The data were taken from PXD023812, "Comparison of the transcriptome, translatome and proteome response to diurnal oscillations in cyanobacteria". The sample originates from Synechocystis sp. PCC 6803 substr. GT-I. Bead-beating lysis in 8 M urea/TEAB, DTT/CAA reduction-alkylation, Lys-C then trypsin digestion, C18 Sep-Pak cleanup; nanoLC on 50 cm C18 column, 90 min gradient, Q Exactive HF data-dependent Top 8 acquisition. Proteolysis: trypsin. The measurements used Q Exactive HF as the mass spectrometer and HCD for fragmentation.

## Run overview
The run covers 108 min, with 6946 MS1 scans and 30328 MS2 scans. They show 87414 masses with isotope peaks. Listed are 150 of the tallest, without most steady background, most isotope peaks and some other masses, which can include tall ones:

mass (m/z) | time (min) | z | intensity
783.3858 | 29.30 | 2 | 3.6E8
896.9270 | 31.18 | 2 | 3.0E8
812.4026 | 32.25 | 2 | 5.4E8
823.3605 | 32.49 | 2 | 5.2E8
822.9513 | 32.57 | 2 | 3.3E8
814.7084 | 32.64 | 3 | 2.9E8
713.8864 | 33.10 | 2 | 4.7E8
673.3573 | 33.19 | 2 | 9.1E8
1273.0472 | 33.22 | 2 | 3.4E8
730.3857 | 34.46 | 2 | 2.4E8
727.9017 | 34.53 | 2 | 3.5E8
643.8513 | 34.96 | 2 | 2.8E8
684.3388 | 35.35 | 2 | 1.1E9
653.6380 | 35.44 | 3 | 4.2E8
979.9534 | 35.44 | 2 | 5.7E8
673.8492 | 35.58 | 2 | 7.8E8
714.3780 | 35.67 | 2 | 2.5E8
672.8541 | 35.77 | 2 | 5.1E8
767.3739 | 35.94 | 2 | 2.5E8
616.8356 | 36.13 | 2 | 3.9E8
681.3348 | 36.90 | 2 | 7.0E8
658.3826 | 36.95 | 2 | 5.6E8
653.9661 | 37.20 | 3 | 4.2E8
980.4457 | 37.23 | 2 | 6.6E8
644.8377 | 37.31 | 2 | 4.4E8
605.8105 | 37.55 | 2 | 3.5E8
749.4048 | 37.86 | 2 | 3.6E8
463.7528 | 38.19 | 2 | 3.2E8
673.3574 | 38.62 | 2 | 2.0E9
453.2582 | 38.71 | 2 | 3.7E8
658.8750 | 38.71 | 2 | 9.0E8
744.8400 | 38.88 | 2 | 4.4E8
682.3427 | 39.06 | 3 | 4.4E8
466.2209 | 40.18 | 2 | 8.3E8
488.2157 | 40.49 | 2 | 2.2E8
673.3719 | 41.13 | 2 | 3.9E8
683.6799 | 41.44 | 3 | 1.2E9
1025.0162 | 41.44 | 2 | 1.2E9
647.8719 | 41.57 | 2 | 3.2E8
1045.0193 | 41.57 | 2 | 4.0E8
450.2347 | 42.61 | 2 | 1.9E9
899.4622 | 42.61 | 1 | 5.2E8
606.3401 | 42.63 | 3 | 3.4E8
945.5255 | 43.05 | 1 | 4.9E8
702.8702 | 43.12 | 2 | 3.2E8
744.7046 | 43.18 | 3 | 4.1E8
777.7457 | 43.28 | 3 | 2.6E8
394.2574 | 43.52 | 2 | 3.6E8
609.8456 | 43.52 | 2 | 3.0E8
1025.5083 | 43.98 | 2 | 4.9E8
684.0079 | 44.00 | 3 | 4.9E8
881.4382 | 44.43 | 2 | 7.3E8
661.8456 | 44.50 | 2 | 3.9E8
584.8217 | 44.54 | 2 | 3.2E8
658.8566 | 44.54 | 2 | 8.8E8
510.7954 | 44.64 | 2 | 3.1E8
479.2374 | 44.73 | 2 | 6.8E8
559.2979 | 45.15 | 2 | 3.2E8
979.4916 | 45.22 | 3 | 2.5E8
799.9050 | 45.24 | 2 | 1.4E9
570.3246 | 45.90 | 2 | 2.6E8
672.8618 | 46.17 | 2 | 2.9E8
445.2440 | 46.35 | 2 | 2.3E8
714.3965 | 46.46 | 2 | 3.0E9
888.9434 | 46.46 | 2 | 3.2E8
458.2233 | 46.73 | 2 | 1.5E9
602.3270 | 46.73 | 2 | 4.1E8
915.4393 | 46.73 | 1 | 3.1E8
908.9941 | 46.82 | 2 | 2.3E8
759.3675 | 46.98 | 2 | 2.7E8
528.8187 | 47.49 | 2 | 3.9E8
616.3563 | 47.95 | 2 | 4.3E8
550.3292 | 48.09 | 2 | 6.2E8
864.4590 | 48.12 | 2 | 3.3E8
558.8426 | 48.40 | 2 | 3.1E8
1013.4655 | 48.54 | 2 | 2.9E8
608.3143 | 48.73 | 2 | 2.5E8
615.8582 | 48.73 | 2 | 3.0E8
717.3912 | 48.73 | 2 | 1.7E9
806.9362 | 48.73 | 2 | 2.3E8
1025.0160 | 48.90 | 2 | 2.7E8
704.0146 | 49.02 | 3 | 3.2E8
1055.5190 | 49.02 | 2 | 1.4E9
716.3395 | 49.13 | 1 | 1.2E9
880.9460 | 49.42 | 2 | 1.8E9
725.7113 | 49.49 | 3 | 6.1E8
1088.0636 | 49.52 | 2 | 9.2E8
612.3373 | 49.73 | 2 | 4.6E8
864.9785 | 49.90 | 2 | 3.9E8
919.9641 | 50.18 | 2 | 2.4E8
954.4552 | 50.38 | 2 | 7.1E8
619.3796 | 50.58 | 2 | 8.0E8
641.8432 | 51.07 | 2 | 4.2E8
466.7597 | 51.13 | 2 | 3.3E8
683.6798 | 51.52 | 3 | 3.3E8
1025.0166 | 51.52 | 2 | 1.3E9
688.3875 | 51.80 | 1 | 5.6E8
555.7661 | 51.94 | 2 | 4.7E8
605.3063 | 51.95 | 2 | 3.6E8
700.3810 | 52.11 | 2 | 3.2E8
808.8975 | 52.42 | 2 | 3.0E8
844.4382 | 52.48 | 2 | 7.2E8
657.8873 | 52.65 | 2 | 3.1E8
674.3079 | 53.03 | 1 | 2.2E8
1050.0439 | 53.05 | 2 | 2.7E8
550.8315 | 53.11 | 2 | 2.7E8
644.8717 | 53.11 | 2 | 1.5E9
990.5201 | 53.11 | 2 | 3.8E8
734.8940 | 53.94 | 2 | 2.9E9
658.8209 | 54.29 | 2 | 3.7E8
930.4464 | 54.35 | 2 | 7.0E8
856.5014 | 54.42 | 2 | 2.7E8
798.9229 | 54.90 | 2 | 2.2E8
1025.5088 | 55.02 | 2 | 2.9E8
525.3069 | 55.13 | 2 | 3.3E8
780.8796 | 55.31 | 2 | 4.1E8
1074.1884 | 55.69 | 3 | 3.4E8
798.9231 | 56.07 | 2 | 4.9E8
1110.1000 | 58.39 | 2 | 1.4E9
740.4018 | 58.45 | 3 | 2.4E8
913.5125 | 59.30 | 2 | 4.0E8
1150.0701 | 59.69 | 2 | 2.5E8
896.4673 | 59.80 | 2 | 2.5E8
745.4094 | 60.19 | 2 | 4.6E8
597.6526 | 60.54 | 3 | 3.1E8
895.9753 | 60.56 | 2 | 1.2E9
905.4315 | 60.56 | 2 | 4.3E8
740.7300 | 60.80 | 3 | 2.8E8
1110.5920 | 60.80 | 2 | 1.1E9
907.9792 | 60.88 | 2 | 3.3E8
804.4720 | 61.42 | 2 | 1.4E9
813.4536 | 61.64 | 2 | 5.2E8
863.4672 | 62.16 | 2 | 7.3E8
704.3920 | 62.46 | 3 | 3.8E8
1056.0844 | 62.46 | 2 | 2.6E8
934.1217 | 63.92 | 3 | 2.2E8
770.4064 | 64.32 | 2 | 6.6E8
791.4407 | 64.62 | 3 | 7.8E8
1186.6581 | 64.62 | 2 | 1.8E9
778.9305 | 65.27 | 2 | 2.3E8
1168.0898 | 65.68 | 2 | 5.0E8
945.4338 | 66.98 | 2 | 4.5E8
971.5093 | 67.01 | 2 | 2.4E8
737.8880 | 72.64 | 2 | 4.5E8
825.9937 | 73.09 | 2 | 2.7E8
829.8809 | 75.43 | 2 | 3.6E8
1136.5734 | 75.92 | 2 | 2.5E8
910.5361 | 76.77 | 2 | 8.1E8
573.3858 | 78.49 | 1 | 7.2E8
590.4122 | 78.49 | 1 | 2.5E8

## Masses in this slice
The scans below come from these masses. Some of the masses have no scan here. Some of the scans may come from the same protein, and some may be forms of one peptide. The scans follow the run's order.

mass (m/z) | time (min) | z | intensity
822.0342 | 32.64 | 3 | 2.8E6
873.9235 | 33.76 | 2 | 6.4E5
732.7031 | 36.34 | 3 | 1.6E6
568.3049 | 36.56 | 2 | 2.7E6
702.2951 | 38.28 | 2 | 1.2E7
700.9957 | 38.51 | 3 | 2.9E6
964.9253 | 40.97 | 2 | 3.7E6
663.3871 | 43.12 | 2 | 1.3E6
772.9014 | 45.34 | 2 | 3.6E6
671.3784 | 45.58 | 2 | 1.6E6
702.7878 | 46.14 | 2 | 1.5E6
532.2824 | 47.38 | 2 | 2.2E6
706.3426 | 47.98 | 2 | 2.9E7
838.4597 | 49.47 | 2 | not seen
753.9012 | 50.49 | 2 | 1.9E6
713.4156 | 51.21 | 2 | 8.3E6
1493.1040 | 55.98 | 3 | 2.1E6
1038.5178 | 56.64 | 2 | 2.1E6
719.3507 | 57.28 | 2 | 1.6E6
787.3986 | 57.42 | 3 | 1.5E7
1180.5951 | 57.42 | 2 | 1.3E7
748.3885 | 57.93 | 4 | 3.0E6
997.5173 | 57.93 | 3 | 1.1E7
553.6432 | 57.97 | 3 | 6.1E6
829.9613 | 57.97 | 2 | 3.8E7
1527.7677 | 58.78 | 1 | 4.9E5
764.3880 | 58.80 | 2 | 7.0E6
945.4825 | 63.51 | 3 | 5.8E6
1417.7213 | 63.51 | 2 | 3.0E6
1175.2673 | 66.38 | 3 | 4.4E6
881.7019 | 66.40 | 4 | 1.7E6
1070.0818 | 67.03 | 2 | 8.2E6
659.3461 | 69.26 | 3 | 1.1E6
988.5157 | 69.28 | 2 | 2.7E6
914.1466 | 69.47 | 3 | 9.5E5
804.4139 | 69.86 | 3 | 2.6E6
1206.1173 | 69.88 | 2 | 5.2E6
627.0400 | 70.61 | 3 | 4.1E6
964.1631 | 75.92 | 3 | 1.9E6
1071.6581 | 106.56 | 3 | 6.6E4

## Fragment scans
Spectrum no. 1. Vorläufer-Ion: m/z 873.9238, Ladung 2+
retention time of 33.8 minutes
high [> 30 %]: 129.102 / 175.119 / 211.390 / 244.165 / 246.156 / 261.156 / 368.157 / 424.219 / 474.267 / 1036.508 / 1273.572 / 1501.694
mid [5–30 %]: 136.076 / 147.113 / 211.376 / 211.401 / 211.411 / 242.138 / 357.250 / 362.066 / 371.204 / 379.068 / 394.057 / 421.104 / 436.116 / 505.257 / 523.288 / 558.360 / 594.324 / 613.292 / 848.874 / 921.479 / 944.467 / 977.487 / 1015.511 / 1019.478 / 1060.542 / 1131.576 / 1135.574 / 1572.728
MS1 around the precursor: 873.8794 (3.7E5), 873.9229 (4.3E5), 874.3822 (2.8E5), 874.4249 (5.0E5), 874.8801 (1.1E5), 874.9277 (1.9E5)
First choice: [-17.0265]-QQQIQEYRTDVEAR [90%]
Labelled peaks:
ion	m/z
y2	246.156
b10	1273.572
y4	474.267
b12	1501.694
y1	175.119
b3	368.157
y8^2	505.257
Imm-Y	136.076
b13	1572.728

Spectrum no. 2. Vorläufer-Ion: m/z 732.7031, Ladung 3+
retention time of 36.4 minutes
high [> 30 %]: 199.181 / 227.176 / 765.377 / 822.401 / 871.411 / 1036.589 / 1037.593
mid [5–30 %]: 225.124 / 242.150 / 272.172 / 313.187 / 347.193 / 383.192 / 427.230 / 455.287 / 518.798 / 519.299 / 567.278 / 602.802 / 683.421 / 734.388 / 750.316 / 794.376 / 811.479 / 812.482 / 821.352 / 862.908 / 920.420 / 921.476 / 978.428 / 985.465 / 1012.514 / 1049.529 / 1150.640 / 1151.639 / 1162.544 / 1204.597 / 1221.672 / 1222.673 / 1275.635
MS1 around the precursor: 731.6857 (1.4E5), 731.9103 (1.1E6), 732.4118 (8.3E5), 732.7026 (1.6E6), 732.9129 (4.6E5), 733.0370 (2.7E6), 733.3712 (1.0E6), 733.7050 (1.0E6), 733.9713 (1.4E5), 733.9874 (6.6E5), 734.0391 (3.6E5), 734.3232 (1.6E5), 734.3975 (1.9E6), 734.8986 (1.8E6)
First choice: ILLDPGHGGSEAGAVGPTGYAEK [90%]
Labelled peaks:
ion	m/z
y8	822.401
a2	199.181
y19^2	871.411
b2	227.176
y7	765.377
y9	921.476
b14	1275.635
y7^2	383.192
y5	567.278
y21^2	985.465
b13	1204.597
y3	347.193
b13^2	602.802
y20-NH3^2	920.420
y11	1049.529
y17^2	794.376
b4	455.287
Probably mixed in: LQANPQQGIQLPR (2+, m/z 731.91): b2 242.150, y2 272.172, b3 313.187, b4 427.230, y6 683.421, y7 811.479, y9 1036.589, y10 1150.640, y11 1221.672

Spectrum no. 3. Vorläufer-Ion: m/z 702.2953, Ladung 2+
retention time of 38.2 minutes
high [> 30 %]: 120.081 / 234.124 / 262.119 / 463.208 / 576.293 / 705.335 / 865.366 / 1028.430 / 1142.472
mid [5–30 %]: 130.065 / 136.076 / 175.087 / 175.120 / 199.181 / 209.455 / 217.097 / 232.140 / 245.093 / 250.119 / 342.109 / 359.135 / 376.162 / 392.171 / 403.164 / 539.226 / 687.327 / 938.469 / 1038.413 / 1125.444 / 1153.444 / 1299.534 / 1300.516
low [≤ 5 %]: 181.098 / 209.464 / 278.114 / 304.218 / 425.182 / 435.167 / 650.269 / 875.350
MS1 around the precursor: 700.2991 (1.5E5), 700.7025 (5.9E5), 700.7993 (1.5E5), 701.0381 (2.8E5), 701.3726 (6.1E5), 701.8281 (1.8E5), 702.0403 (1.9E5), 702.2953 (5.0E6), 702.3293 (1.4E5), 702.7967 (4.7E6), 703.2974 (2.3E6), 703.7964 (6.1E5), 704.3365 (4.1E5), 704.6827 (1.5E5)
First choice: NFNYC[+57.0215]ELAC[+57.0215]GR [99%]
Labelled peaks:
ion	m/z
a2	234.124
y7	865.366
y9	1142.472
b2	262.119
y8	1028.430
Imm-F	120.081
y4	463.208
y6	705.335
y5	576.293
b3	376.162
y3	392.171
Imm-Y	136.076
y2	232.140
b3-NH3	359.135
y9-NH3	1125.444
b2-NH3	245.093
internal-NY-CO	250.119
y6-H2O	687.327
y1	175.120
b4	539.226
internal-C[+57.0215]EL	403.164
internal-NY	278.114
internal-FNY	425.182

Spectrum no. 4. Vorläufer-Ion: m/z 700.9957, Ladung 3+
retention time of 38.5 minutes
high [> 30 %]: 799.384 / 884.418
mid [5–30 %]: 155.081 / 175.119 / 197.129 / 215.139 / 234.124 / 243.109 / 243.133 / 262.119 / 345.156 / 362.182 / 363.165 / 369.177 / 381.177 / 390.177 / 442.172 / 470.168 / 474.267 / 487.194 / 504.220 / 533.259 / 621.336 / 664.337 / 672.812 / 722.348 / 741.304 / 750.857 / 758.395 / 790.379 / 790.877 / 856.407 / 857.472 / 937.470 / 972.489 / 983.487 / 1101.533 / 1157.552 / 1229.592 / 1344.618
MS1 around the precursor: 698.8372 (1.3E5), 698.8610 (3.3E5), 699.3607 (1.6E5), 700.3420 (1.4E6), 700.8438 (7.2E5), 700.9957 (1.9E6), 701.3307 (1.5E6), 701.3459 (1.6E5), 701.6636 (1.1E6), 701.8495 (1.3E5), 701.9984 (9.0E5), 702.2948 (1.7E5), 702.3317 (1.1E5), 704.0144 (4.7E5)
First choice: AGNFNPGVDQEDVHFAVER [99%]
Labelled peaks:
ion	m/z
y14^2	799.384
b3	243.109
y6	758.395
y5	621.336
y13^2	750.857
internal-PGVD	369.177
y11^2	672.812
y11	1344.618
y8	972.489
a4	362.182
y4	474.267
b5-NH3	487.194
y10	1229.592
internal-NF	262.119
y9	1101.533
y1	175.119
y14-NH3^2	790.877
y15^2	856.407
internal-NF-CO	234.124
b5	504.220
y14-H2O^2	790.379
b4	390.177
internal-PG	155.081
y12^2	722.348
Probably mixed in: EISSVGYSGELMK (2+, m/z 700.34): b2 243.133, y6 664.337, y8 884.418, y9 983.487, y11 1157.552

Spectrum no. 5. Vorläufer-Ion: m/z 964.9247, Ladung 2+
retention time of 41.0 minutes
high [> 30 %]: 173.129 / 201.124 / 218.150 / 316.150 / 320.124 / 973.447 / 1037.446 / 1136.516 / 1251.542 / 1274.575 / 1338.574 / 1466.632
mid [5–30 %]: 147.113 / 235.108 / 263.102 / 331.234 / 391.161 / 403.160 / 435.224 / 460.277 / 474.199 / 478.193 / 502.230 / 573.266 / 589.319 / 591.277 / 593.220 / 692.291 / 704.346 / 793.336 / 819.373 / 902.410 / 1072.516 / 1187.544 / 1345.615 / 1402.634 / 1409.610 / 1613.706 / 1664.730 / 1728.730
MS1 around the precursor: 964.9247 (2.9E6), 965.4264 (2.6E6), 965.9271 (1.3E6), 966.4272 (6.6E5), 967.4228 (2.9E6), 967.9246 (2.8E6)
First choice: TVDFGASDVAM[+15.9949]DDEEIAK [99%]
Labelled peaks:
ion	m/z
y9	1037.446
b3	316.150
a2	173.129
y12	1338.574
y14	1466.632
b2	201.124
y11	1251.542
y10	1136.516
y9-CH4SO	973.447
y12-CH4SO	1274.575
internal-DFG	320.124
y2	218.150
y13	1409.610
y7	819.373
y14-CH4SO	1402.634
internal-DF-CO	235.108
y16	1728.730
b6-H2O	573.266
internal-DFGA	391.161
y6	704.346
y3	331.234
y11-CH4SO	1187.544
y5	589.319
y1	147.113
y8-CH4SO	902.410
b5-H2O	502.230
y10-CH4SO	1072.516
y15	1613.706
internal-DF	263.102
y4	460.277
b8	793.336
y16-CH4SO	1664.730
y13-CH4SO	1345.615
b6	591.277

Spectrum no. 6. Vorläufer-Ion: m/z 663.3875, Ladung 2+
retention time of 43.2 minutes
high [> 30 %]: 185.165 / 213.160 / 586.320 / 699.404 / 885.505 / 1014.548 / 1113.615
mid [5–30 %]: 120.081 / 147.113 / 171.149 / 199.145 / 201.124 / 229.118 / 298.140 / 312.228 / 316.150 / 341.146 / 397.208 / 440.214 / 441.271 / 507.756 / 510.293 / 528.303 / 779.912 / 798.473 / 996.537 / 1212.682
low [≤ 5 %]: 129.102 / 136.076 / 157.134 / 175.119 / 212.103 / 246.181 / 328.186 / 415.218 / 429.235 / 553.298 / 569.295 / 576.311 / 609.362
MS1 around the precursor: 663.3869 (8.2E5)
First choice: IVVESVLPNEVK [99%]
Labelled peaks:
ion	m/z
b2	213.160
a2	185.165
y5	586.320
y10	1113.615
y8	885.505
y9	1014.548
y6	699.404
internal-VE-CO	201.124
internal-VE	229.118
b3	312.228
y7	798.473
internal-PNE	341.146
internal-PNEV	440.214
internal-VES	316.150
internal-VES-H2O	298.140
b5-H2O	510.293
y9-H2O	996.537
internal-VV-CO	171.149
internal-VV	199.145
y1	147.113
b5	528.303
y11	1212.682
b4	441.271
internal-ESVL	429.235
y5-NH3	569.295
y2	246.181
b6-H2O	609.362
y1-H2O	129.102
internal-VVES	415.218
internal-PN	212.103
internal-VVE	328.186

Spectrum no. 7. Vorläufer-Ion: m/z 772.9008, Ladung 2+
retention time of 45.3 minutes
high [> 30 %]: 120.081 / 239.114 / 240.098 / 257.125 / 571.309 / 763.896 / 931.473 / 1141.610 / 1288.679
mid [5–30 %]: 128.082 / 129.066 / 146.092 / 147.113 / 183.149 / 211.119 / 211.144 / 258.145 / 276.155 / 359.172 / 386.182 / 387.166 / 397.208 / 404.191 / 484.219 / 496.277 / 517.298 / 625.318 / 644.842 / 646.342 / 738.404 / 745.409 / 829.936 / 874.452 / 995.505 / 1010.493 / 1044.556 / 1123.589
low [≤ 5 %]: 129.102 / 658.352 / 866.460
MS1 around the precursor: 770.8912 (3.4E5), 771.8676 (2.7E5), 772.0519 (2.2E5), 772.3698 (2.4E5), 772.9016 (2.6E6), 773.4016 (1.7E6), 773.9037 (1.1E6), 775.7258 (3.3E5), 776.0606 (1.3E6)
First choice: QQFPLGEVELQEK [99%]
Labelled peaks:
ion	m/z
parent-H2O^2	763.896
y8	931.473
Imm-F	120.081
b2	257.125
y10^2	571.309
b2-NH3	240.098
y11	1288.679
b2-H2O	239.114
b3-NH3	387.166
b3-H2O	386.182
b3	404.191
internal-PL-CO	183.149
y9	1044.556
y4	517.298
y6	745.409
y5	646.342
y11^2	644.842
internal-PL	211.144
internal-PLGE	397.208
y2	276.155
b9-H2O	1010.493
y2-H2O	258.145
b10-H2O	1123.589
b4-NH3	484.219
y7	874.452
y1	147.113
internal-PLGEVE	625.318
internal-PLGEV	496.277
y1-H2O	129.102

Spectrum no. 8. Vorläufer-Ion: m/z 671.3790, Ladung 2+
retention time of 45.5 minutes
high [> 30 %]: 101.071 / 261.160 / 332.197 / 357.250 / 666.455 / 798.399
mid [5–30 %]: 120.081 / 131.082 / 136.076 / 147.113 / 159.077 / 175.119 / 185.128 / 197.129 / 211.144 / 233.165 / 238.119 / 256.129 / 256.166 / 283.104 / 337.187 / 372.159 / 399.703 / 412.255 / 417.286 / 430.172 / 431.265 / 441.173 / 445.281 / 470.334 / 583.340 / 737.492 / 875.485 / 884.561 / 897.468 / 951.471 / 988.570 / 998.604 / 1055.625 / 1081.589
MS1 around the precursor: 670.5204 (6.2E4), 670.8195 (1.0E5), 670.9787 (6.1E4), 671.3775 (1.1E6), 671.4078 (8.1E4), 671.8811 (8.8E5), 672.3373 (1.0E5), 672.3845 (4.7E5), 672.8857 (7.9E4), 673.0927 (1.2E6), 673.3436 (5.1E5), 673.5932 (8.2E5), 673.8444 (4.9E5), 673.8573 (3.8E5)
First choice: SAQGNFAPVIPLK [99%]
Labelled peaks:
ion	m/z
y3	357.250
y6	666.455
Imm-Q	101.071
y7	737.492
y10	1055.625
Imm-F	120.081
a2	131.082
y1	147.113
b2	159.077
y8	884.561
y4	470.334
y9	998.604
b5-NH3	441.173

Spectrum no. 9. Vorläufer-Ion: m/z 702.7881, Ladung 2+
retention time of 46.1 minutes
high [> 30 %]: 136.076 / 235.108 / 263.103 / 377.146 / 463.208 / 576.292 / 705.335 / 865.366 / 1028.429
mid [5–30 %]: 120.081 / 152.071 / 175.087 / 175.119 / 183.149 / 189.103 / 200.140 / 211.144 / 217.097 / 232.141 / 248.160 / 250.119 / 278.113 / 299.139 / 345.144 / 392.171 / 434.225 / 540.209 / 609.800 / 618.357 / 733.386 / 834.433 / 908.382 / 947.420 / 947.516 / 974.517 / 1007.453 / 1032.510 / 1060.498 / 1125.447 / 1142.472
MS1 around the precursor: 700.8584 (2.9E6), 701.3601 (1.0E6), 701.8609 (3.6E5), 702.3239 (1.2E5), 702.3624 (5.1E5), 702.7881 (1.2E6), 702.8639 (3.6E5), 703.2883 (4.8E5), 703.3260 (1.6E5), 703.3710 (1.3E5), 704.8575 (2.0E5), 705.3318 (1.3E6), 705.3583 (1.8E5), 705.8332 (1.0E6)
Relative to scan 3, the neutral mass is about 0.99 Da heavier. The peaks in common include scan 3's y2, y3, y4, y5, y6, y7, y8 and y9. Moved by the same mass: scan 3's b2 to 263.103, b3 to 377.146, b4 to 540.209.
First choice: N[+0.9840]FNYC[+57.0215]ELAC[+57.0215]GR [98%]
Labelled peaks:
ion	m/z
y7	865.366
a2	235.108
y8	1028.429
y6	705.335
y4	463.208
y5	576.292
b3	377.146
Imm-Y	136.076
b2	263.103
Imm-F	120.081
y3	392.171
y9	1142.472
internal-NY-CO	250.119
y2	232.141
y1	175.119
b4	540.209
y9-NH3	1125.447
internal-NY	278.113

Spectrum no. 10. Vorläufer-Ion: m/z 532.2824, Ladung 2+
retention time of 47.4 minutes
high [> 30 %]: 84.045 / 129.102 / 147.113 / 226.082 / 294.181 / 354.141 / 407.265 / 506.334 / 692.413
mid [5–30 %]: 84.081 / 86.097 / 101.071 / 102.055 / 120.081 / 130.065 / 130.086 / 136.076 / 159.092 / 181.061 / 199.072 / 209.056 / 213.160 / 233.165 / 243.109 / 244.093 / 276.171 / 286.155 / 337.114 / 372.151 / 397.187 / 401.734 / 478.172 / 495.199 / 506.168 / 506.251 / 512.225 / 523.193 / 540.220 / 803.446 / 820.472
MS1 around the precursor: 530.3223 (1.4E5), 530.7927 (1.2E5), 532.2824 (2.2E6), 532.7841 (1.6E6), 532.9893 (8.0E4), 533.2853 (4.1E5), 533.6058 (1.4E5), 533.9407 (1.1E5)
First choice: ENQWVIFK [99%]
Labelled peaks:
ion	m/z
y2	294.181
y1	147.113
y3	407.265
Imm-E-H2O	84.045
b2-H2O	226.082
y4	506.334
b3-H2O	354.141
y5	692.413
y1-H2O	129.102
Imm-Q	101.071
y1-NH3	130.086
a1	102.055
Imm-L/I	86.097
b4-H2O	540.220
Imm-F	120.081
internal-NQ	243.109
Imm-K-NH3	84.081
internal-WV	286.155
Imm-W	159.092
y6	820.472
y6-NH3	803.446
y2-H2O	276.171
b2	244.093
b3	372.151
internal-VI	213.160

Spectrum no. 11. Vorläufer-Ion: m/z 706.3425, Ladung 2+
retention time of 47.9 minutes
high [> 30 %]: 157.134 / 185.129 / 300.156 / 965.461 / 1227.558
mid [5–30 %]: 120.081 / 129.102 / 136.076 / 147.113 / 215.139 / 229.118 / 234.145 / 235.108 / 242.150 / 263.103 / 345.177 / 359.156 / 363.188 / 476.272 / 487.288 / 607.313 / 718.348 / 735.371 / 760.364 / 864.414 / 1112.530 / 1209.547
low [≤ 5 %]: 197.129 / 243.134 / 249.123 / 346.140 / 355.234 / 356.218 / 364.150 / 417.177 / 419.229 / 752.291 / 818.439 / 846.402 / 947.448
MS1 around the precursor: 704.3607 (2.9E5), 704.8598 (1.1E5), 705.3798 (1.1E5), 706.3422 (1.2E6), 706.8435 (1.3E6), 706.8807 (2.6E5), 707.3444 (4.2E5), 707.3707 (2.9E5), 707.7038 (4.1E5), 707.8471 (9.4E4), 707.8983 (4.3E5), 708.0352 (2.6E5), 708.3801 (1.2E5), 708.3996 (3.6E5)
First choice: ALDFTEQMLESK [99%]
Labelled peaks:
ion	m/z
a2	157.134
b2	185.129
b3	300.156
y8	965.461
y10	1227.558
y2	234.145
y7	864.414
y9	1112.530
internal-DF-CO	235.108
Imm-F	120.081
y3	363.188
y4	476.272
y5	607.313
y3-H2O	345.177
y6	735.371
y1-H2O	129.102
internal-LD	229.118
y1	147.113
internal-DF	263.103
y6-NH3	718.348
internal-LE-CO	215.139
y10-H2O	1209.547
internal-TEQ	359.156
internal-DFT-H2O	346.140
internal-DFT	364.150
internal-LE	243.134
internal-FT	249.123
y7-H2O	846.402
y8-H2O	947.448

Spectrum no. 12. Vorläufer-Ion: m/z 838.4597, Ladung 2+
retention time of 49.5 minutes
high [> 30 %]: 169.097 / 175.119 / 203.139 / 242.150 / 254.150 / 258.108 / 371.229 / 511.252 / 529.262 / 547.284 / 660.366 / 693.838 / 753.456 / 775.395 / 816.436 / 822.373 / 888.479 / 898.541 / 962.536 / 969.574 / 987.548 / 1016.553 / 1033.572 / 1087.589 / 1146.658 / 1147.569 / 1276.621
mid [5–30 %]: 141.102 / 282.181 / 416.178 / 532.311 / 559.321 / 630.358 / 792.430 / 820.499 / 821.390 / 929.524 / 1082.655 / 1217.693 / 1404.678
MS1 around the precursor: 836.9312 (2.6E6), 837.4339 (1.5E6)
First choice: LSQEALAGIM[+15.9949]LGNITK as its M+1 isotope [90%]
Labelled peaks:
ion	m/z
y8-NH3	888.479
y10	1033.572
y9	962.536
y10-NH3	1016.553
internal-LAG	242.150
b5	529.262
y11	1146.658
y10-CH4SO	969.574
y9-CH4SO	898.541
b5-H2O	511.252
y12	1217.693
y11-CH4SO	1082.655
y7	792.430
internal-SQEA	416.178
y5	532.311

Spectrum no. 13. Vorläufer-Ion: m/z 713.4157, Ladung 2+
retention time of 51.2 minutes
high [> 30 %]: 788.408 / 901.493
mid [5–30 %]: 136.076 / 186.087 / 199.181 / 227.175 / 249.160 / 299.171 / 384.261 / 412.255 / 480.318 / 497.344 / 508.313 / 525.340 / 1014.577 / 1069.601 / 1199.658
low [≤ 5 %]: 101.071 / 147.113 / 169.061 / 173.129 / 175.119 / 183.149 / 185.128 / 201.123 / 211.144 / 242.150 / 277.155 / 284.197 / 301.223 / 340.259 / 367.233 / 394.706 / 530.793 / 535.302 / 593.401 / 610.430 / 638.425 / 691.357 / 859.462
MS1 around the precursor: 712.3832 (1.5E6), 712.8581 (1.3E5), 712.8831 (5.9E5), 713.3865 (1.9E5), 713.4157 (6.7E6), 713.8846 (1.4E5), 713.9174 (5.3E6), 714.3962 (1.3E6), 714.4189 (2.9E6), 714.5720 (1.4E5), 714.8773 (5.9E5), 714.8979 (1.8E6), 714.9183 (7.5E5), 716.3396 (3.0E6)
First choice: LLGQIIPGC[+57.0215]SLVR [99%]
Labelled peaks:
ion	m/z
y7	788.408
y8	901.493
internal-LGQ	299.171
y9	1014.577
b4	412.255
a2	199.181
b2	227.175
y11	1199.658
b5	525.340
internal-GQ	186.087
a5	497.344
b5-NH3	508.313
a4	384.261
y6	691.357
internal-IP-CO	183.149
y1	175.119
y7^2	394.706
internal-SL-CO	173.129
b3	284.197
b6	638.425
internal-IP	211.144
Imm-Q	101.071
internal-QI	242.150
internal-SL	201.123
a6	610.430

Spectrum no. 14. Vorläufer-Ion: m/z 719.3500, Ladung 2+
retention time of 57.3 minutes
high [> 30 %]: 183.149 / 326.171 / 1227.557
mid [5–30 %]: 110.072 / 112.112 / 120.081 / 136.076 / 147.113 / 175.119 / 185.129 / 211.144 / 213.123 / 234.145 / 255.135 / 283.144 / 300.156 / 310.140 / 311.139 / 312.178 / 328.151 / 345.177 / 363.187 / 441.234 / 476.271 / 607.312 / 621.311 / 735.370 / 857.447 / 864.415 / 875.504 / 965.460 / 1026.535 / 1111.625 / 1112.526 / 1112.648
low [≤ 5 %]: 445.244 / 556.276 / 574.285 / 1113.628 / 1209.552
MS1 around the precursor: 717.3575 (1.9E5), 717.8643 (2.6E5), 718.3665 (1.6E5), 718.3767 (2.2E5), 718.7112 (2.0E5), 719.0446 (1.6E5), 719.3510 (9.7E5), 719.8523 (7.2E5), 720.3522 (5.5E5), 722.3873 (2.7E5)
Compared with scan 11, this peptide measures about 26.02 Da heavier. The peaks in common include scan 11's y3, y4, y5, y6, y7, y8, y9 and y10. Shifted by that mass: scan 11's b2 to 211.144, b3 to 326.171.
First choice: [+26.0157]-ALDFTEQMLESK [85%]
Labelled peaks:
ion	m/z
a2	183.149
b3	326.171
y10	1227.557
b2	211.144
y8	965.460
y7	864.415
y9	1112.526
y2	234.145
y5	607.312
y4	476.271
y3	363.187
Imm-F	120.081
y6	735.370
y3-H2O	345.177
y1	147.113
b5	574.285
b5-H2O	556.276
y10-H2O	1209.552

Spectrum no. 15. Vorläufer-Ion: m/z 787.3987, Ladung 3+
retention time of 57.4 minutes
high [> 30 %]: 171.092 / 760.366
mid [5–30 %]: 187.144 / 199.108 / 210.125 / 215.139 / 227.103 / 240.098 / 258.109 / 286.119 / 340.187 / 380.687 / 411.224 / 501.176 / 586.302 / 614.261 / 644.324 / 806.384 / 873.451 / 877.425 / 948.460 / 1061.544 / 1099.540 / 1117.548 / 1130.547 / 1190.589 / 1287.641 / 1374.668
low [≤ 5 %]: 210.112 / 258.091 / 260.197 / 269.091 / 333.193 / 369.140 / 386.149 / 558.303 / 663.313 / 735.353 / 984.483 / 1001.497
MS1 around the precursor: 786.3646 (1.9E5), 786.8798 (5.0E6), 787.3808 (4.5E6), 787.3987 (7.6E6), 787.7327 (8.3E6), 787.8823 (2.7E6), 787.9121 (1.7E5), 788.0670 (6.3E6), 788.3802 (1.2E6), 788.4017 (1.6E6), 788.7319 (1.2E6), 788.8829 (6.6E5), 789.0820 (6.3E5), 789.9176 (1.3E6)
First choice: TLQGWLTTDTIEQIPC[+57.0215]QDLK [90%]
Labelled peaks:
ion	m/z
y6	760.366
internal-PC[+57.0215]QD	501.176
y6^2	380.687
a2	187.144
y7	873.451
y9	1130.547
b10-H2O	1099.540
b2	215.139
b10	1117.548
internal-PC[+57.0215]QDL	614.261
b5	586.302
y5	663.313
internal-PC[+57.0215]Q	386.149
y8-NH3	984.483
y2	260.197
a5	558.303

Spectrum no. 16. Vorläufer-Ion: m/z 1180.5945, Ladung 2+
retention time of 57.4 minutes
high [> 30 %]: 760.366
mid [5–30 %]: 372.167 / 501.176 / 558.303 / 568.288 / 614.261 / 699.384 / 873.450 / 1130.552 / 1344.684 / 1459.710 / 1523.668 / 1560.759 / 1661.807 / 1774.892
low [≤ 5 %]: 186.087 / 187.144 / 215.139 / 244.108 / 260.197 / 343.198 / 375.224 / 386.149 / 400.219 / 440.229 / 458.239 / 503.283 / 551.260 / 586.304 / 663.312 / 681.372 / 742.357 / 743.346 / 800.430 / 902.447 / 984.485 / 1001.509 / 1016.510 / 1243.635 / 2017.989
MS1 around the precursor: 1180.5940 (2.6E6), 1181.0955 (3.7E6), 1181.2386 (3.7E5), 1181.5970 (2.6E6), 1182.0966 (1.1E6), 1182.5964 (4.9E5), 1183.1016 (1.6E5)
The same neutral mass as scan 15, at another charge and at about the same time. Shared peaks include that scan's b2, b5, y2, y5, y6, y7 and y9.
First choice: TLQGWLTTDTIEQIPC[+57.0215]QDLK [99%]
Labelled peaks:
ion	m/z
y6	760.366
y14	1661.807
y9	1130.552
y7	873.450
y15	1774.892
y13	1560.759
internal-PC[+57.0215]QD	501.176
y12	1459.710
a5	558.303
y11	1344.684
internal-PC[+57.0215]QDL	614.261
b5-H2O	568.288
b6	699.384
internal-QGW	372.167
a2	187.144
b6-H2O	681.372
b4	400.219
b5	586.304
y10	1243.635
y8	1001.509
b2	215.139
y8-NH3	984.485
y17	2017.989
internal-GW	244.108
y3	375.224
y5	663.312
b3	343.198
y6-H2O	742.357
y2	260.197
internal-PC[+57.0215]Q	386.149
y4	503.283
internal-GWLT	458.239
b9	1016.510
y6-NH3	743.346
internal-QG	186.087
b7	800.430

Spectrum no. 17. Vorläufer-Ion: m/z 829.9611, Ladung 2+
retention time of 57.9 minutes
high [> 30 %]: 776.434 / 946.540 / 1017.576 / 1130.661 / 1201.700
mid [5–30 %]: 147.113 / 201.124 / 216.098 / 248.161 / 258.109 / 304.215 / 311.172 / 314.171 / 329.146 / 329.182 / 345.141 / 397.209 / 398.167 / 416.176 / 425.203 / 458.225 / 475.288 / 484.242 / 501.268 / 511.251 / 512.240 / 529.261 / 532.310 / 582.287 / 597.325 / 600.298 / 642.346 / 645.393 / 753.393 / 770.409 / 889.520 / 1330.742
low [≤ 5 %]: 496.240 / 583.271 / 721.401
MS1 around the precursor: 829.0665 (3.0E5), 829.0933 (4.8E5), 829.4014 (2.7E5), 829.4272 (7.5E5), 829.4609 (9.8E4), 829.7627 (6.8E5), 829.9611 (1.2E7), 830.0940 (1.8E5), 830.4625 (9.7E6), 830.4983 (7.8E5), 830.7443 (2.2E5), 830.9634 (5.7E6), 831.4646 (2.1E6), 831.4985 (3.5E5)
First choice: LSQEALAGIMLGNITK [99%]
Labelled peaks:
ion	m/z
y9	946.540
y10	1017.576
y11	1130.661
y7	776.434
y12	1201.700
y5	532.310
y6	645.393
y13	1330.742
b5	529.261
internal-QEA	329.146
b5-H2O	511.251
y2	248.161
internal-SQEA	416.176
internal-SQ	216.098
internal-SQE	345.141
internal-QE	258.109
y8	889.520
b4	458.225
b3-H2O	311.172
b8	770.409
b3	329.182
internal-EAL	314.171
y4	475.288
a5	501.268
b6	642.346
b5-NH3	512.240
b2	201.124
y1	147.113

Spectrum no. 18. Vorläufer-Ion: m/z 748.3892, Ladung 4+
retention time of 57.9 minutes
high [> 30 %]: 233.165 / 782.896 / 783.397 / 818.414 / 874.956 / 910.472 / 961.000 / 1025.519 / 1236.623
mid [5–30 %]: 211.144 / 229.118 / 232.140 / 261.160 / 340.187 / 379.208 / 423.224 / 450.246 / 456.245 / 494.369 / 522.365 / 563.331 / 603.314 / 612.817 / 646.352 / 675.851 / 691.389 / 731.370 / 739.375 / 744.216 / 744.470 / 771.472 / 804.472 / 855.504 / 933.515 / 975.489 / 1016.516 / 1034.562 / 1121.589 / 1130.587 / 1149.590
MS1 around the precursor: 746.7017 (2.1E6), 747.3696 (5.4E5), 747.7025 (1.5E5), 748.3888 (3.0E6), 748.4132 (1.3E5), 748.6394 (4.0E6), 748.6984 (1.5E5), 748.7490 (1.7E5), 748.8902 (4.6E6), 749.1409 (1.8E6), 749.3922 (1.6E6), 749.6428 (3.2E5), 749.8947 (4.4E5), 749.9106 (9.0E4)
First choice: VELNFQPLETALASQQFSQANEITRR [90%]
Labelled peaks:
ion	m/z
y14^2	818.414
y15^2	874.956
y13^2 isotope	783.397
y13^2	782.896
y18^2	1025.519
y17^2	961.000
y16^2	910.472
b2	229.118
y20^2	1130.587
b6	731.370
y20-H2O^2	1121.589
internal-PLE	340.187
b5	603.314
internal-PL	211.144
y12^2	739.375
y18-H2O^2	1016.516
b4	456.245

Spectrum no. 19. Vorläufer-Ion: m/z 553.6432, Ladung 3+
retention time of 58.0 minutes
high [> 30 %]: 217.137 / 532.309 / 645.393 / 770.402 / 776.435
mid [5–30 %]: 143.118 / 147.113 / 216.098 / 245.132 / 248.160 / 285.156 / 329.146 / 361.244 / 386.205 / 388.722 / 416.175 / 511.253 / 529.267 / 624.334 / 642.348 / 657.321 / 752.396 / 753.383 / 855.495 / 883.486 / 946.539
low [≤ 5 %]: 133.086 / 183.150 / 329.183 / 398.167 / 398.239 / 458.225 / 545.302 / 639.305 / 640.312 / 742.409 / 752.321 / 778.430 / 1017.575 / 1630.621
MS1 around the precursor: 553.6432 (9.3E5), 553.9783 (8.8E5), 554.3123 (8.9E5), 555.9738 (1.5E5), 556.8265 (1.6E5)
The same neutral mass as scan 17, at another charge and at about the same time. Shared peaks include that scan's b8, y1, y2, y5, y6, y7, y9 and y10.
First choice: LSQEALAGIMLGNITK [99%]
Labelled peaks:
ion	m/z
y6	645.393
y5	532.309
y7	776.435
b8	770.402
internal-IM-CO	217.137
y2	248.160
y9	946.539
internal-LGN	285.156
b8-H2O	752.396
b9	883.486
b6	642.348
internal-IM	245.132
b8-NH3	753.383
internal-SQEA	416.175
internal-SQ	216.098
internal-QEA	329.146
b5-H2O	511.253
a9	855.495
y3	361.244
internal-GNIT	386.205
y1	147.113
y7^2	388.722
b6-H2O	624.334
internal-LGNI	398.239
y10	1017.575
a8	742.409
b3	329.183
b4	458.225

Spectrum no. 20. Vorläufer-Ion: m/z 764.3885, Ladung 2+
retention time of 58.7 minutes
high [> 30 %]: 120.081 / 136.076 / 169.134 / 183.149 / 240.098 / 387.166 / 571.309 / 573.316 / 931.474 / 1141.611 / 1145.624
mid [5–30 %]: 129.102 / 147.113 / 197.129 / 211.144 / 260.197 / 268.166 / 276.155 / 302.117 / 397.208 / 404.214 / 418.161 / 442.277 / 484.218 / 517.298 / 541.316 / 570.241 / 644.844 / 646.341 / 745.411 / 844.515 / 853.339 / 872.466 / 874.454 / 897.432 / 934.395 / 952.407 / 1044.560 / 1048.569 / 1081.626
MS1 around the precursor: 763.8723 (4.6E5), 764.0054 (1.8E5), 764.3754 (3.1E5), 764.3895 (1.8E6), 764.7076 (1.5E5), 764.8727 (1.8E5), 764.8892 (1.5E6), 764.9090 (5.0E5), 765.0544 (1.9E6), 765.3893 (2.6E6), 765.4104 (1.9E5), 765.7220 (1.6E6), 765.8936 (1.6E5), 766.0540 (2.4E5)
Compared with scan 7, the neutral mass is about 17.02 Da lighter. Recurring here: scan 7's y4, y5, y6, y7, y8, y9, y10^2 and y11^2. Shifted by that mass: that scan's b2 to 240.098, b3 to 387.166.
First choice: [-17.0265]-QQFPLGEVELQEK [99%]
Labelled peaks:
ion	m/z
y8	931.474
Imm-F	120.081
internal-PL-CO	183.149
y10^2	571.309
y10	1141.611
b3	387.166
b2	240.098
y9	1044.560
y6	745.411
internal-PL	211.144
internal-PLGE	397.208
b4	484.218
y5	646.341
y1	147.113
y4	517.298
y7	874.454
y2	276.155
y1-H2O	129.102
y3	404.214
y11^2	644.844
internal-PLG	268.166

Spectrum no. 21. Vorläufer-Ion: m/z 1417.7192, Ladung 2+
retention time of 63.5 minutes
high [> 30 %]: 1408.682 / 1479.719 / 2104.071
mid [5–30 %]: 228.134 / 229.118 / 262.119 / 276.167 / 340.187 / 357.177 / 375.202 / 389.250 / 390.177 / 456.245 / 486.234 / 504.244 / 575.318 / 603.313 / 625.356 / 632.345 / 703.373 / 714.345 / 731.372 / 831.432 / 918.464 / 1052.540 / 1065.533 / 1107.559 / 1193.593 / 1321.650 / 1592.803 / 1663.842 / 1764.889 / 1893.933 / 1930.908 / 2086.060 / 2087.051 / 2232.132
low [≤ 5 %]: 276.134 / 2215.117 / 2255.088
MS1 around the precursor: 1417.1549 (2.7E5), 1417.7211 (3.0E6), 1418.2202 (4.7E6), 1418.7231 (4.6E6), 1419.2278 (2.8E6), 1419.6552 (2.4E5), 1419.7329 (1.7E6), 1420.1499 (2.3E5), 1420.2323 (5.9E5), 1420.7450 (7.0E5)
Against scan 18, this peptide measures about 156.10 Da lighter. Shared peaks include that scan's b2, b4, b5 and b6. Shifted by that mass, divided by the ion's charge: scan 18's y20^2 to 1052.540 (y19^2 here).
First choice: VELNFQPLETALASQQFSQANEITR [99%]
Labelled peaks:
ion	m/z
y19	2104.071
y12	1408.682
y13	1479.719
y16	1764.889
y14	1592.803
y8	918.464
y15	1663.842
y9	1065.533
b5	603.313
b6	731.372
y10	1193.593
y6	703.373
y17	1893.933
y11	1321.650
b6-NH3	714.345
y19-NH3	2087.051
b2	229.118
b4	456.245
y2	276.167
y20	2232.132
internal-NFQ	390.177
y7	831.432
y3	389.250
internal-LN	228.134
y19-H2O	2086.060
internal-PLETAL	625.356
internal-PLE	340.187
y20-H2O^2	1107.559
internal-ELNF	504.244
internal-ELN	357.177
a5	575.318
internal-LNF	375.202
internal-NF	262.119
y19^2	1052.540
y20-NH3	2215.117
internal-FQ	276.134

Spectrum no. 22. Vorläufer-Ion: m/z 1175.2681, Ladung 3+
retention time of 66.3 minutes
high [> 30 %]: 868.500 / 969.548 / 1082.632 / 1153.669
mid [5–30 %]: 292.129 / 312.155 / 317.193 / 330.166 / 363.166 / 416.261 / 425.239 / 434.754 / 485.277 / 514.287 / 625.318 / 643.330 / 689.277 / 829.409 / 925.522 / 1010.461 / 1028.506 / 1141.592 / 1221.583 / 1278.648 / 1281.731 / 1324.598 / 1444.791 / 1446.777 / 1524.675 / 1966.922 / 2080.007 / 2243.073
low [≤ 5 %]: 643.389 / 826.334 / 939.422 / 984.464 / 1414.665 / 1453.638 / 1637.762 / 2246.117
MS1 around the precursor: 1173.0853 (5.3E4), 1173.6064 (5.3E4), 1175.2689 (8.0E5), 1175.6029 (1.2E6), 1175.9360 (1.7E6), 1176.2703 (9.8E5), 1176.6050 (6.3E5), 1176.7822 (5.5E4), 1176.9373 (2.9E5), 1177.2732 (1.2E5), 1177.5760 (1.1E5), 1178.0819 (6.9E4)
First choice: DLTLAEWQALHPAFEEDIYQAITPQQVVAAR [99%]
Labelled peaks:
ion	m/z
y8	868.500
y9	969.548
y10	1082.632
y11	1153.669
y12	1281.731
y13	1444.791
b11	1278.648
b18	2080.007
b3	330.166
b3-H2O	312.155
y3	317.193
y8^2	434.754
internal-YQ	292.129
b17	1966.922
b6	643.330
b5	514.287
b21^2	1221.583
b4-H2O	425.239
internal-YQA	363.166
y4	416.261
b9	1028.506
b19	2243.073
internal-PAFEED	689.277
y9^2	485.277
b7	829.409
b10	1141.592
b6-H2O	625.318
y6	643.389

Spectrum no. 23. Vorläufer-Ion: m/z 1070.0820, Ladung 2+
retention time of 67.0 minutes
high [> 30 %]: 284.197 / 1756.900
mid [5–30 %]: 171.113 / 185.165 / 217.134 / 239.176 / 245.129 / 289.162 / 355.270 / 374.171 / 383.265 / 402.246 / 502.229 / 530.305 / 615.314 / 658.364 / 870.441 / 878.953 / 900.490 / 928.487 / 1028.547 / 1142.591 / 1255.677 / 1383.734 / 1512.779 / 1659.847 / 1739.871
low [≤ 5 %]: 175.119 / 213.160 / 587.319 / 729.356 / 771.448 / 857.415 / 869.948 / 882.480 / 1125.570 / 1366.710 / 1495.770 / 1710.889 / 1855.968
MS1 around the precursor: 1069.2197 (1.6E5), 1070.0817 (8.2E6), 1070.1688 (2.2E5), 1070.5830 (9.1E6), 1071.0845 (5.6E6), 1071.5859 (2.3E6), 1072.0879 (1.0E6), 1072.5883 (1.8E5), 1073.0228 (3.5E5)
First choice: LGIVYQPIEPVSLYASFSR [80%]
Labelled peaks:
ion	m/z
y15	1756.900
b3	284.197
b2	171.113
y15^2	878.953
b4	383.265
y16^2	928.487
y15-NH3^2	870.441
y15-NH3	1739.871
y2-NH3	245.129
a4	355.270
internal-IV-CO	185.165
y16	1855.968
y1	175.119
b7	771.448
internal-IV	213.160
y15-H2O^2	869.948

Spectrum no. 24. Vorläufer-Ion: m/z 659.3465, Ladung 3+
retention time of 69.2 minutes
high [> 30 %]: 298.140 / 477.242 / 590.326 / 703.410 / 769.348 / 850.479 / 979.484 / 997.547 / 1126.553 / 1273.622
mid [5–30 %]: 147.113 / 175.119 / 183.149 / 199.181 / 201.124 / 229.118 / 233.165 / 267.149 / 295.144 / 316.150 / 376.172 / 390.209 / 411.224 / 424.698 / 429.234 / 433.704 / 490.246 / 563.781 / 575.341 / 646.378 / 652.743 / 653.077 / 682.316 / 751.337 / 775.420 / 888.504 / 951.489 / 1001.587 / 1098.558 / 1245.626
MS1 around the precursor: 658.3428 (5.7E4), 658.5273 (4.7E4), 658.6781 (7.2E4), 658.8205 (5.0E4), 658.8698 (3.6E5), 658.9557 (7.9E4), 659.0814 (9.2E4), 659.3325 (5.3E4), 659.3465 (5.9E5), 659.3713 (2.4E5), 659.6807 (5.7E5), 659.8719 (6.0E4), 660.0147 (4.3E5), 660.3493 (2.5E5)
First choice: [-17.0265]-QGLRDESPIFFILSNTR [99%]
Labelled peaks:
ion	m/z
y5	590.326
b9	979.484
y4	477.242
b10	1126.553
y6	703.410
y7	850.479
b7	769.348
b11	1273.622
y8	997.547
b7-H2O	751.337
a9	951.489
y3	390.209
internal-FF-CO	267.149
a10	1098.558
b8^2	433.704
internal-FF	295.144
b6	682.316
a11	1245.626
internal-LS	201.124
b10^2	563.781
y1	175.119
b7-H2O^2	376.172
b8-H2O^2	424.698
b9^2	490.246

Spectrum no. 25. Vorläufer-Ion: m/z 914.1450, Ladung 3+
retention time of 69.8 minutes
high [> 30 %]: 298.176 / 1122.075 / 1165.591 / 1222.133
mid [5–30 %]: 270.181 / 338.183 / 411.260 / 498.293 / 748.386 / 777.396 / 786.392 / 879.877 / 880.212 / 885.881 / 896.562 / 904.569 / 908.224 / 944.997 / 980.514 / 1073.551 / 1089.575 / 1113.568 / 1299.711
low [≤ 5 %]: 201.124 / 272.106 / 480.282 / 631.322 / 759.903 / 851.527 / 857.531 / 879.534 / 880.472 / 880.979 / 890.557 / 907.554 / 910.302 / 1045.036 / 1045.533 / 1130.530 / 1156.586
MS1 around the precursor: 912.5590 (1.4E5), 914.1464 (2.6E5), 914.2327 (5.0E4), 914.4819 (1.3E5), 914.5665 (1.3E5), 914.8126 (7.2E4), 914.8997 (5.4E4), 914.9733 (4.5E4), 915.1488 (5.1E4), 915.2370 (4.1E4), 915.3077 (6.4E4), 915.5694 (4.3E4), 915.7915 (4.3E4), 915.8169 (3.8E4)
First choice: [+26.0157]-TGIISPGEAEQLVQGLEQIRQEYR [35%]
Labelled peaks:
ion	m/z
y19^2	1122.075
y20^2	1165.591
b3	298.176
y21^2	1222.133
a3	270.181
y18^2	1073.551
b4	411.260
b5	498.293
y16^2	980.514
y19-NH3^2	1113.568
y15^2	944.997
y2	338.183
internal-IS	201.124
b5-H2O	480.282
y14^2 isotope	880.979
y20-H2O^2	1156.586
y17^2 isotope	1045.533
y12^2	759.903
y14^2	880.472
y17^2	1045.036

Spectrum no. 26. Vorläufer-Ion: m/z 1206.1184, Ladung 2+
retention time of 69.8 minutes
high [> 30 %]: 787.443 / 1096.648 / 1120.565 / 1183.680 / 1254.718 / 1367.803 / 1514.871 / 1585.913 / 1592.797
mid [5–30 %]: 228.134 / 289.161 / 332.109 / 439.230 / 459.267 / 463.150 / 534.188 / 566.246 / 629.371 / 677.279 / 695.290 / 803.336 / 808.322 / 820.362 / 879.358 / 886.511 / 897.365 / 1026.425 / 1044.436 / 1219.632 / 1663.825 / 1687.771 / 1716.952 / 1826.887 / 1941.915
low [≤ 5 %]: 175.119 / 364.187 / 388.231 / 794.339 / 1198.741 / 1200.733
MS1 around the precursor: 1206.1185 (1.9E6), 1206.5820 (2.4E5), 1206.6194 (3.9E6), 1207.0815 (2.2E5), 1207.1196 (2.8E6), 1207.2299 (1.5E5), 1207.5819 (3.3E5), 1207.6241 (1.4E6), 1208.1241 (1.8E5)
First choice: SLYSDEMAFLASPLVGTGIAVNR [99%]
Labelled peaks:
ion	m/z
y13	1254.718
y12	1183.680
y11	1096.648
y14	1367.803
y15	1514.871
y8	787.443
y16	1585.913
b6-H2O	677.279
y4	459.267
b8	897.365
b8-H2O	879.358
b7-H2O	808.322
y9	886.511
y6	629.371
y17	1716.952
y2	289.161
b9	1044.436
b9-H2O	1026.425
b6	695.290
internal-SDE	332.109
internal-SDEM	463.150
b5	566.246
y1	175.119
b3	364.187
y3	388.231
Probably mixed in: NLGWDYAPFEVPQEVLDYTR (2+, m/z 1206.58): b2 228.134, y3 439.230, b7 820.362, y9 1120.565, y10 1219.632, y13 1592.797, y14 1663.825, y15 1826.887, y16 1941.915

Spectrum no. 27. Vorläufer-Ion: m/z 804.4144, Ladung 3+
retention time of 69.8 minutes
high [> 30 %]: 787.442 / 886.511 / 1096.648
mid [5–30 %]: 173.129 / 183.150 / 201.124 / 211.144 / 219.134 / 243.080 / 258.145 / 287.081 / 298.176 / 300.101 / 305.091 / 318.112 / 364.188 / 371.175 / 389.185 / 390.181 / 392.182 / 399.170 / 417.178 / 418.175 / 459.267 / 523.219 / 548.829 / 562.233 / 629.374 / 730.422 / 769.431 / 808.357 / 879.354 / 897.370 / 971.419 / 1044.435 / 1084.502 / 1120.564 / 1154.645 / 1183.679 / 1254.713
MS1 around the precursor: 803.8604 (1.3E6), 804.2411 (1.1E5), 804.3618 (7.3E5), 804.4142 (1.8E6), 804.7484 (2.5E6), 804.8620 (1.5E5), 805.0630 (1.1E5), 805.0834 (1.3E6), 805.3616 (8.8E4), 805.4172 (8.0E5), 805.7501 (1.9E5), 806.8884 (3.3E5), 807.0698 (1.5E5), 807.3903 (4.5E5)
The same neutral mass as scan 26, at another charge and at about the same time. The peaks in common include scan 26's b9, y4, y6, y8, y9, y11, y12 and y13.
First choice: SLYSDEMAFLASPLVGTGIAVNR [99%]
Labelled peaks:
ion	m/z
y8	787.442
y11	1096.648
y9	886.511
a2	173.129
y6	629.374
y7	730.422
y12	1183.679
internal-PL-CO	183.150
internal-PL	211.144
y4	459.267
b2	201.124
internal-VGT	258.145
y11^2	548.829
b9	1044.435
y13	1254.713
b8-H2O	879.354
b8	897.370
b3	364.188
y8-H2O	769.431
internal-SPL	298.176
Probably mixed in: EMGVYLDYIC[+57.0215]SGLS (2+, m/z 803.86): y2 219.134, b3 318.112, b4 417.178, y5 523.219, b7 808.357, b8 971.419, b9 1084.502

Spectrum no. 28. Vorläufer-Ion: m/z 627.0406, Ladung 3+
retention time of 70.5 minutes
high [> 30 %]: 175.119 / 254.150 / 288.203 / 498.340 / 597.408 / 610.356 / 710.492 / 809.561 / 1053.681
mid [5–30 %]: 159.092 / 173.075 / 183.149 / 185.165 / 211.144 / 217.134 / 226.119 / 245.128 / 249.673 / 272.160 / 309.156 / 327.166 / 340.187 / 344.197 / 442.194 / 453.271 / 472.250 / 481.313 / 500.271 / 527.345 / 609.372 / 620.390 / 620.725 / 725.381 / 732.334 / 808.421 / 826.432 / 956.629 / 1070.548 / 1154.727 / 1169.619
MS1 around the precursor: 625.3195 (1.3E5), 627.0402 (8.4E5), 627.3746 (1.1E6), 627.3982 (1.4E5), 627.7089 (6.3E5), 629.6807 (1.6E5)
First choice: ASLIDPQTPFVIVPILR [99%]
Labelled peaks:
ion	m/z
y4	498.340
y2	288.203
y6	710.492
y9	1053.681
y1	175.119
y5	597.408
b3-H2O	254.150
y7	809.561
internal-PQT	327.166
internal-PQ	226.119
y4^2	249.673
internal-PF	245.128
internal-PF-CO	217.134
b3	272.160
b8	826.432
y8	956.629
internal-PFV	344.197
b10	1070.548
internal-PI	211.144
b5	500.271
y10	1154.727
internal-DPQT	442.194
internal-PQT-H2O	309.156
b11	1169.619
y4-NH3	481.313
y9^2	527.345
b8-H2O	808.421
b7	725.381
internal-PI-CO	183.149

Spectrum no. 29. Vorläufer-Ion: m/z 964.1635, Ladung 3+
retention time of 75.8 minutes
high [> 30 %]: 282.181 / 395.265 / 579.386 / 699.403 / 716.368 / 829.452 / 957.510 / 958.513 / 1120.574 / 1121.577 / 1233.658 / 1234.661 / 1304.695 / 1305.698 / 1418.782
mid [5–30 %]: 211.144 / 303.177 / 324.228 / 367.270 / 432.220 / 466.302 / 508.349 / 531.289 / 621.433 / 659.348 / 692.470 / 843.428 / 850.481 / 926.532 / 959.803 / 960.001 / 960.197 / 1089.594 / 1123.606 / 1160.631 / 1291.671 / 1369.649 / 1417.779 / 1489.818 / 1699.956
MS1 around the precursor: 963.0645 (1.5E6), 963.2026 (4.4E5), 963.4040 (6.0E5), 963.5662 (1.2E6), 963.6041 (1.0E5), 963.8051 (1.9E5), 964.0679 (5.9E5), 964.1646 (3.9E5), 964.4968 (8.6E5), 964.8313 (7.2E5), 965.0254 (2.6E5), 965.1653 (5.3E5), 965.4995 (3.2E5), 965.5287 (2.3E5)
First choice: VN[+0.9840]GEVVMLPMTAGSIVMAYNLPGVEGLK [55%]
Labelled peaks:
ion	m/z
y7	699.403
y10	1089.594
b8	843.428
y12	1291.671
y11	1160.631
b14-H2O	1369.649
y9	926.532

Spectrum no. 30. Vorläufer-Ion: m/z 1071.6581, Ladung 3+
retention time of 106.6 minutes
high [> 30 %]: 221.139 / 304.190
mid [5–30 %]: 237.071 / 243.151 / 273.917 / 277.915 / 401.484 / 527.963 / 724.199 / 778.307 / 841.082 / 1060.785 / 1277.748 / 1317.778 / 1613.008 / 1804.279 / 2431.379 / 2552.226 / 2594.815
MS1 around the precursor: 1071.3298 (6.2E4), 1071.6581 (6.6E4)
First choice: not identified

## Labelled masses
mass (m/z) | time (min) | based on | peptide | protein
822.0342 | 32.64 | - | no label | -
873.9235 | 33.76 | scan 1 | [-17.0265]-QQQIQEYRTDVEAR | Sll0565 protein (P74742)
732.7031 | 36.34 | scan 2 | ILLDPGHGGSEAGAVGPTGYAEK | amiA
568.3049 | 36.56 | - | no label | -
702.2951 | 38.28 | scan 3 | NFNYC[+57.0215]ELAC[+57.0215]GR | sll1526
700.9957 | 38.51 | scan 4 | AGNFNPGVDQEDVHFAVER | argH
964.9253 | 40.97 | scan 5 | TVDFGASDVAM[+15.9949]DDEEIAK | pstS
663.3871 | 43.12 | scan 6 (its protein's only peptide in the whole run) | IVVESVLPNEVK | Sll1714 protein (P73416) (rests on one peptide)
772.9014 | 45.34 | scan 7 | QQFPLGEVELQEK | sll1526
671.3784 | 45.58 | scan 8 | SAQGNFAPVIPLK | amiA
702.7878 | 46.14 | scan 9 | N[+0.9840]FNYC[+57.0215]ELAC[+57.0215]GR | sll1526
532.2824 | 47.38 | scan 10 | ENQWVIFK | Sll1380 protein (P74162)
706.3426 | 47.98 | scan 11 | ALDFTEQMLESK | sll1526
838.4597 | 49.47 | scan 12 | LSQEALAGIM[+15.9949]LGNITK as its M+1 isotope | pstS
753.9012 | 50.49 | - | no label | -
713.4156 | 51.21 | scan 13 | LLGQIIPGC[+57.0215]SLVR | Slr1342 protein (P74079)
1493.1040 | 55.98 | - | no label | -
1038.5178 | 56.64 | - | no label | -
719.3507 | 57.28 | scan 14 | [+26.0157]-ALDFTEQMLESK | sll1526
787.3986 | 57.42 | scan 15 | TLQGWLTTDTIEQIPC[+57.0215]QDLK | Sll1380 protein (P74162)
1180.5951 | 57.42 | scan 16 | TLQGWLTTDTIEQIPC[+57.0215]QDLK | Sll1380 protein (P74162)
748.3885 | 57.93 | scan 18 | VELNFQPLETALASQQFSQANEITRR | Sll1380 protein (P74162)
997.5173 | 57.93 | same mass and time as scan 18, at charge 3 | VELNFQPLETALASQQFSQANEITRR | Sll1380 protein (P74162)
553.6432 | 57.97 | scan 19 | LSQEALAGIMLGNITK | pstS
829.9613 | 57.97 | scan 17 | LSQEALAGIMLGNITK | pstS
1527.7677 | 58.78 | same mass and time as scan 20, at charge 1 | [-17.0265]-QQFPLGEVELQEK | sll1526
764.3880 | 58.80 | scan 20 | [-17.0265]-QQFPLGEVELQEK | sll1526
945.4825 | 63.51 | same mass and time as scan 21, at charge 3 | VELNFQPLETALASQQFSQANEITR | Sll1380 protein (P74162)
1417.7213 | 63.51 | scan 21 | VELNFQPLETALASQQFSQANEITR | Sll1380 protein (P74162)
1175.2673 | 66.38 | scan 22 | DLTLAEWQALHPAFEEDIYQAITPQQVVAAR | argH
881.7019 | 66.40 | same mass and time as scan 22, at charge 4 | DLTLAEWQALHPAFEEDIYQAITPQQVVAAR | argH
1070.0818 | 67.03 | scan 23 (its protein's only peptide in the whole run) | LGIVYQPIEPVSLYASFSR (uncertain) | fhuA, if the peptide is right (rests on one peptide)
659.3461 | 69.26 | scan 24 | [-17.0265]-QGLRDESPIFFILSNTR | Slr1342 protein (P74079)
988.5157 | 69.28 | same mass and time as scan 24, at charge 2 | [-17.0265]-QGLRDESPIFFILSNTR | Slr1342 protein (P74079)
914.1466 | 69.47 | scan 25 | [+26.0157]-TGIISPGEAEQLVQGLEQIRQEYR (only a guess) | argH, if the peptide is right
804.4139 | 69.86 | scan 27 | SLYSDEMAFLASPLVGTGIAVNR | sll1526
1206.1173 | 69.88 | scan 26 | SLYSDEMAFLASPLVGTGIAVNR | sll1526
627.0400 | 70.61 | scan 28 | ASLIDPQTPFVIVPILR | upp
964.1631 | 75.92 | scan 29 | VN[+0.9840]GEVVMLPMTAGSIVMAYNLPGVEGLK (uncertain) | pstS, if the peptide is right
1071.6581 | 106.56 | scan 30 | no label | -

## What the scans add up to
- Scans 2 and 8: 2 peptides of N-acetylmuramoyl-L-alanine amidase (amiA, P73581). These scans cover residues 69-81 and 413-435 of its 591 residues.
- Scans 3, 7, 9, 11, 14, 20, 26 and 27: 4 peptides of Uncharacterized protein sll1526 (sll1526, P74360). These scans cover residues 43-53, 184-195, 331-343 and 416-438 of its 506 residues.
- Scans 4 and 22: 2 peptides of Argininosuccinate lyase (argH, P73257). These scans cover residues 73-91 and 406-436 of its 461 residues. Scan 25 may belong here too.
- Scans 5, 12, 17 and 19: 2 peptides of Phosphate-binding protein (pstS, Q55199). These scans cover residues 108-125 and 154-169 of its 383 residues. Scan 29 may belong here too.
- Scans 10, 15, 16, 18 and 21: 4 peptides of Sll1380 protein (sll1380, P74162). These scans cover residues 46-71, 80-99 and 150-157 of its 214 residues.
- Scans 13 and 24: 2 peptides of Slr1342 protein (slr1342, P74079). These scans cover residues 36-52 and 394-406 of its 445 residues.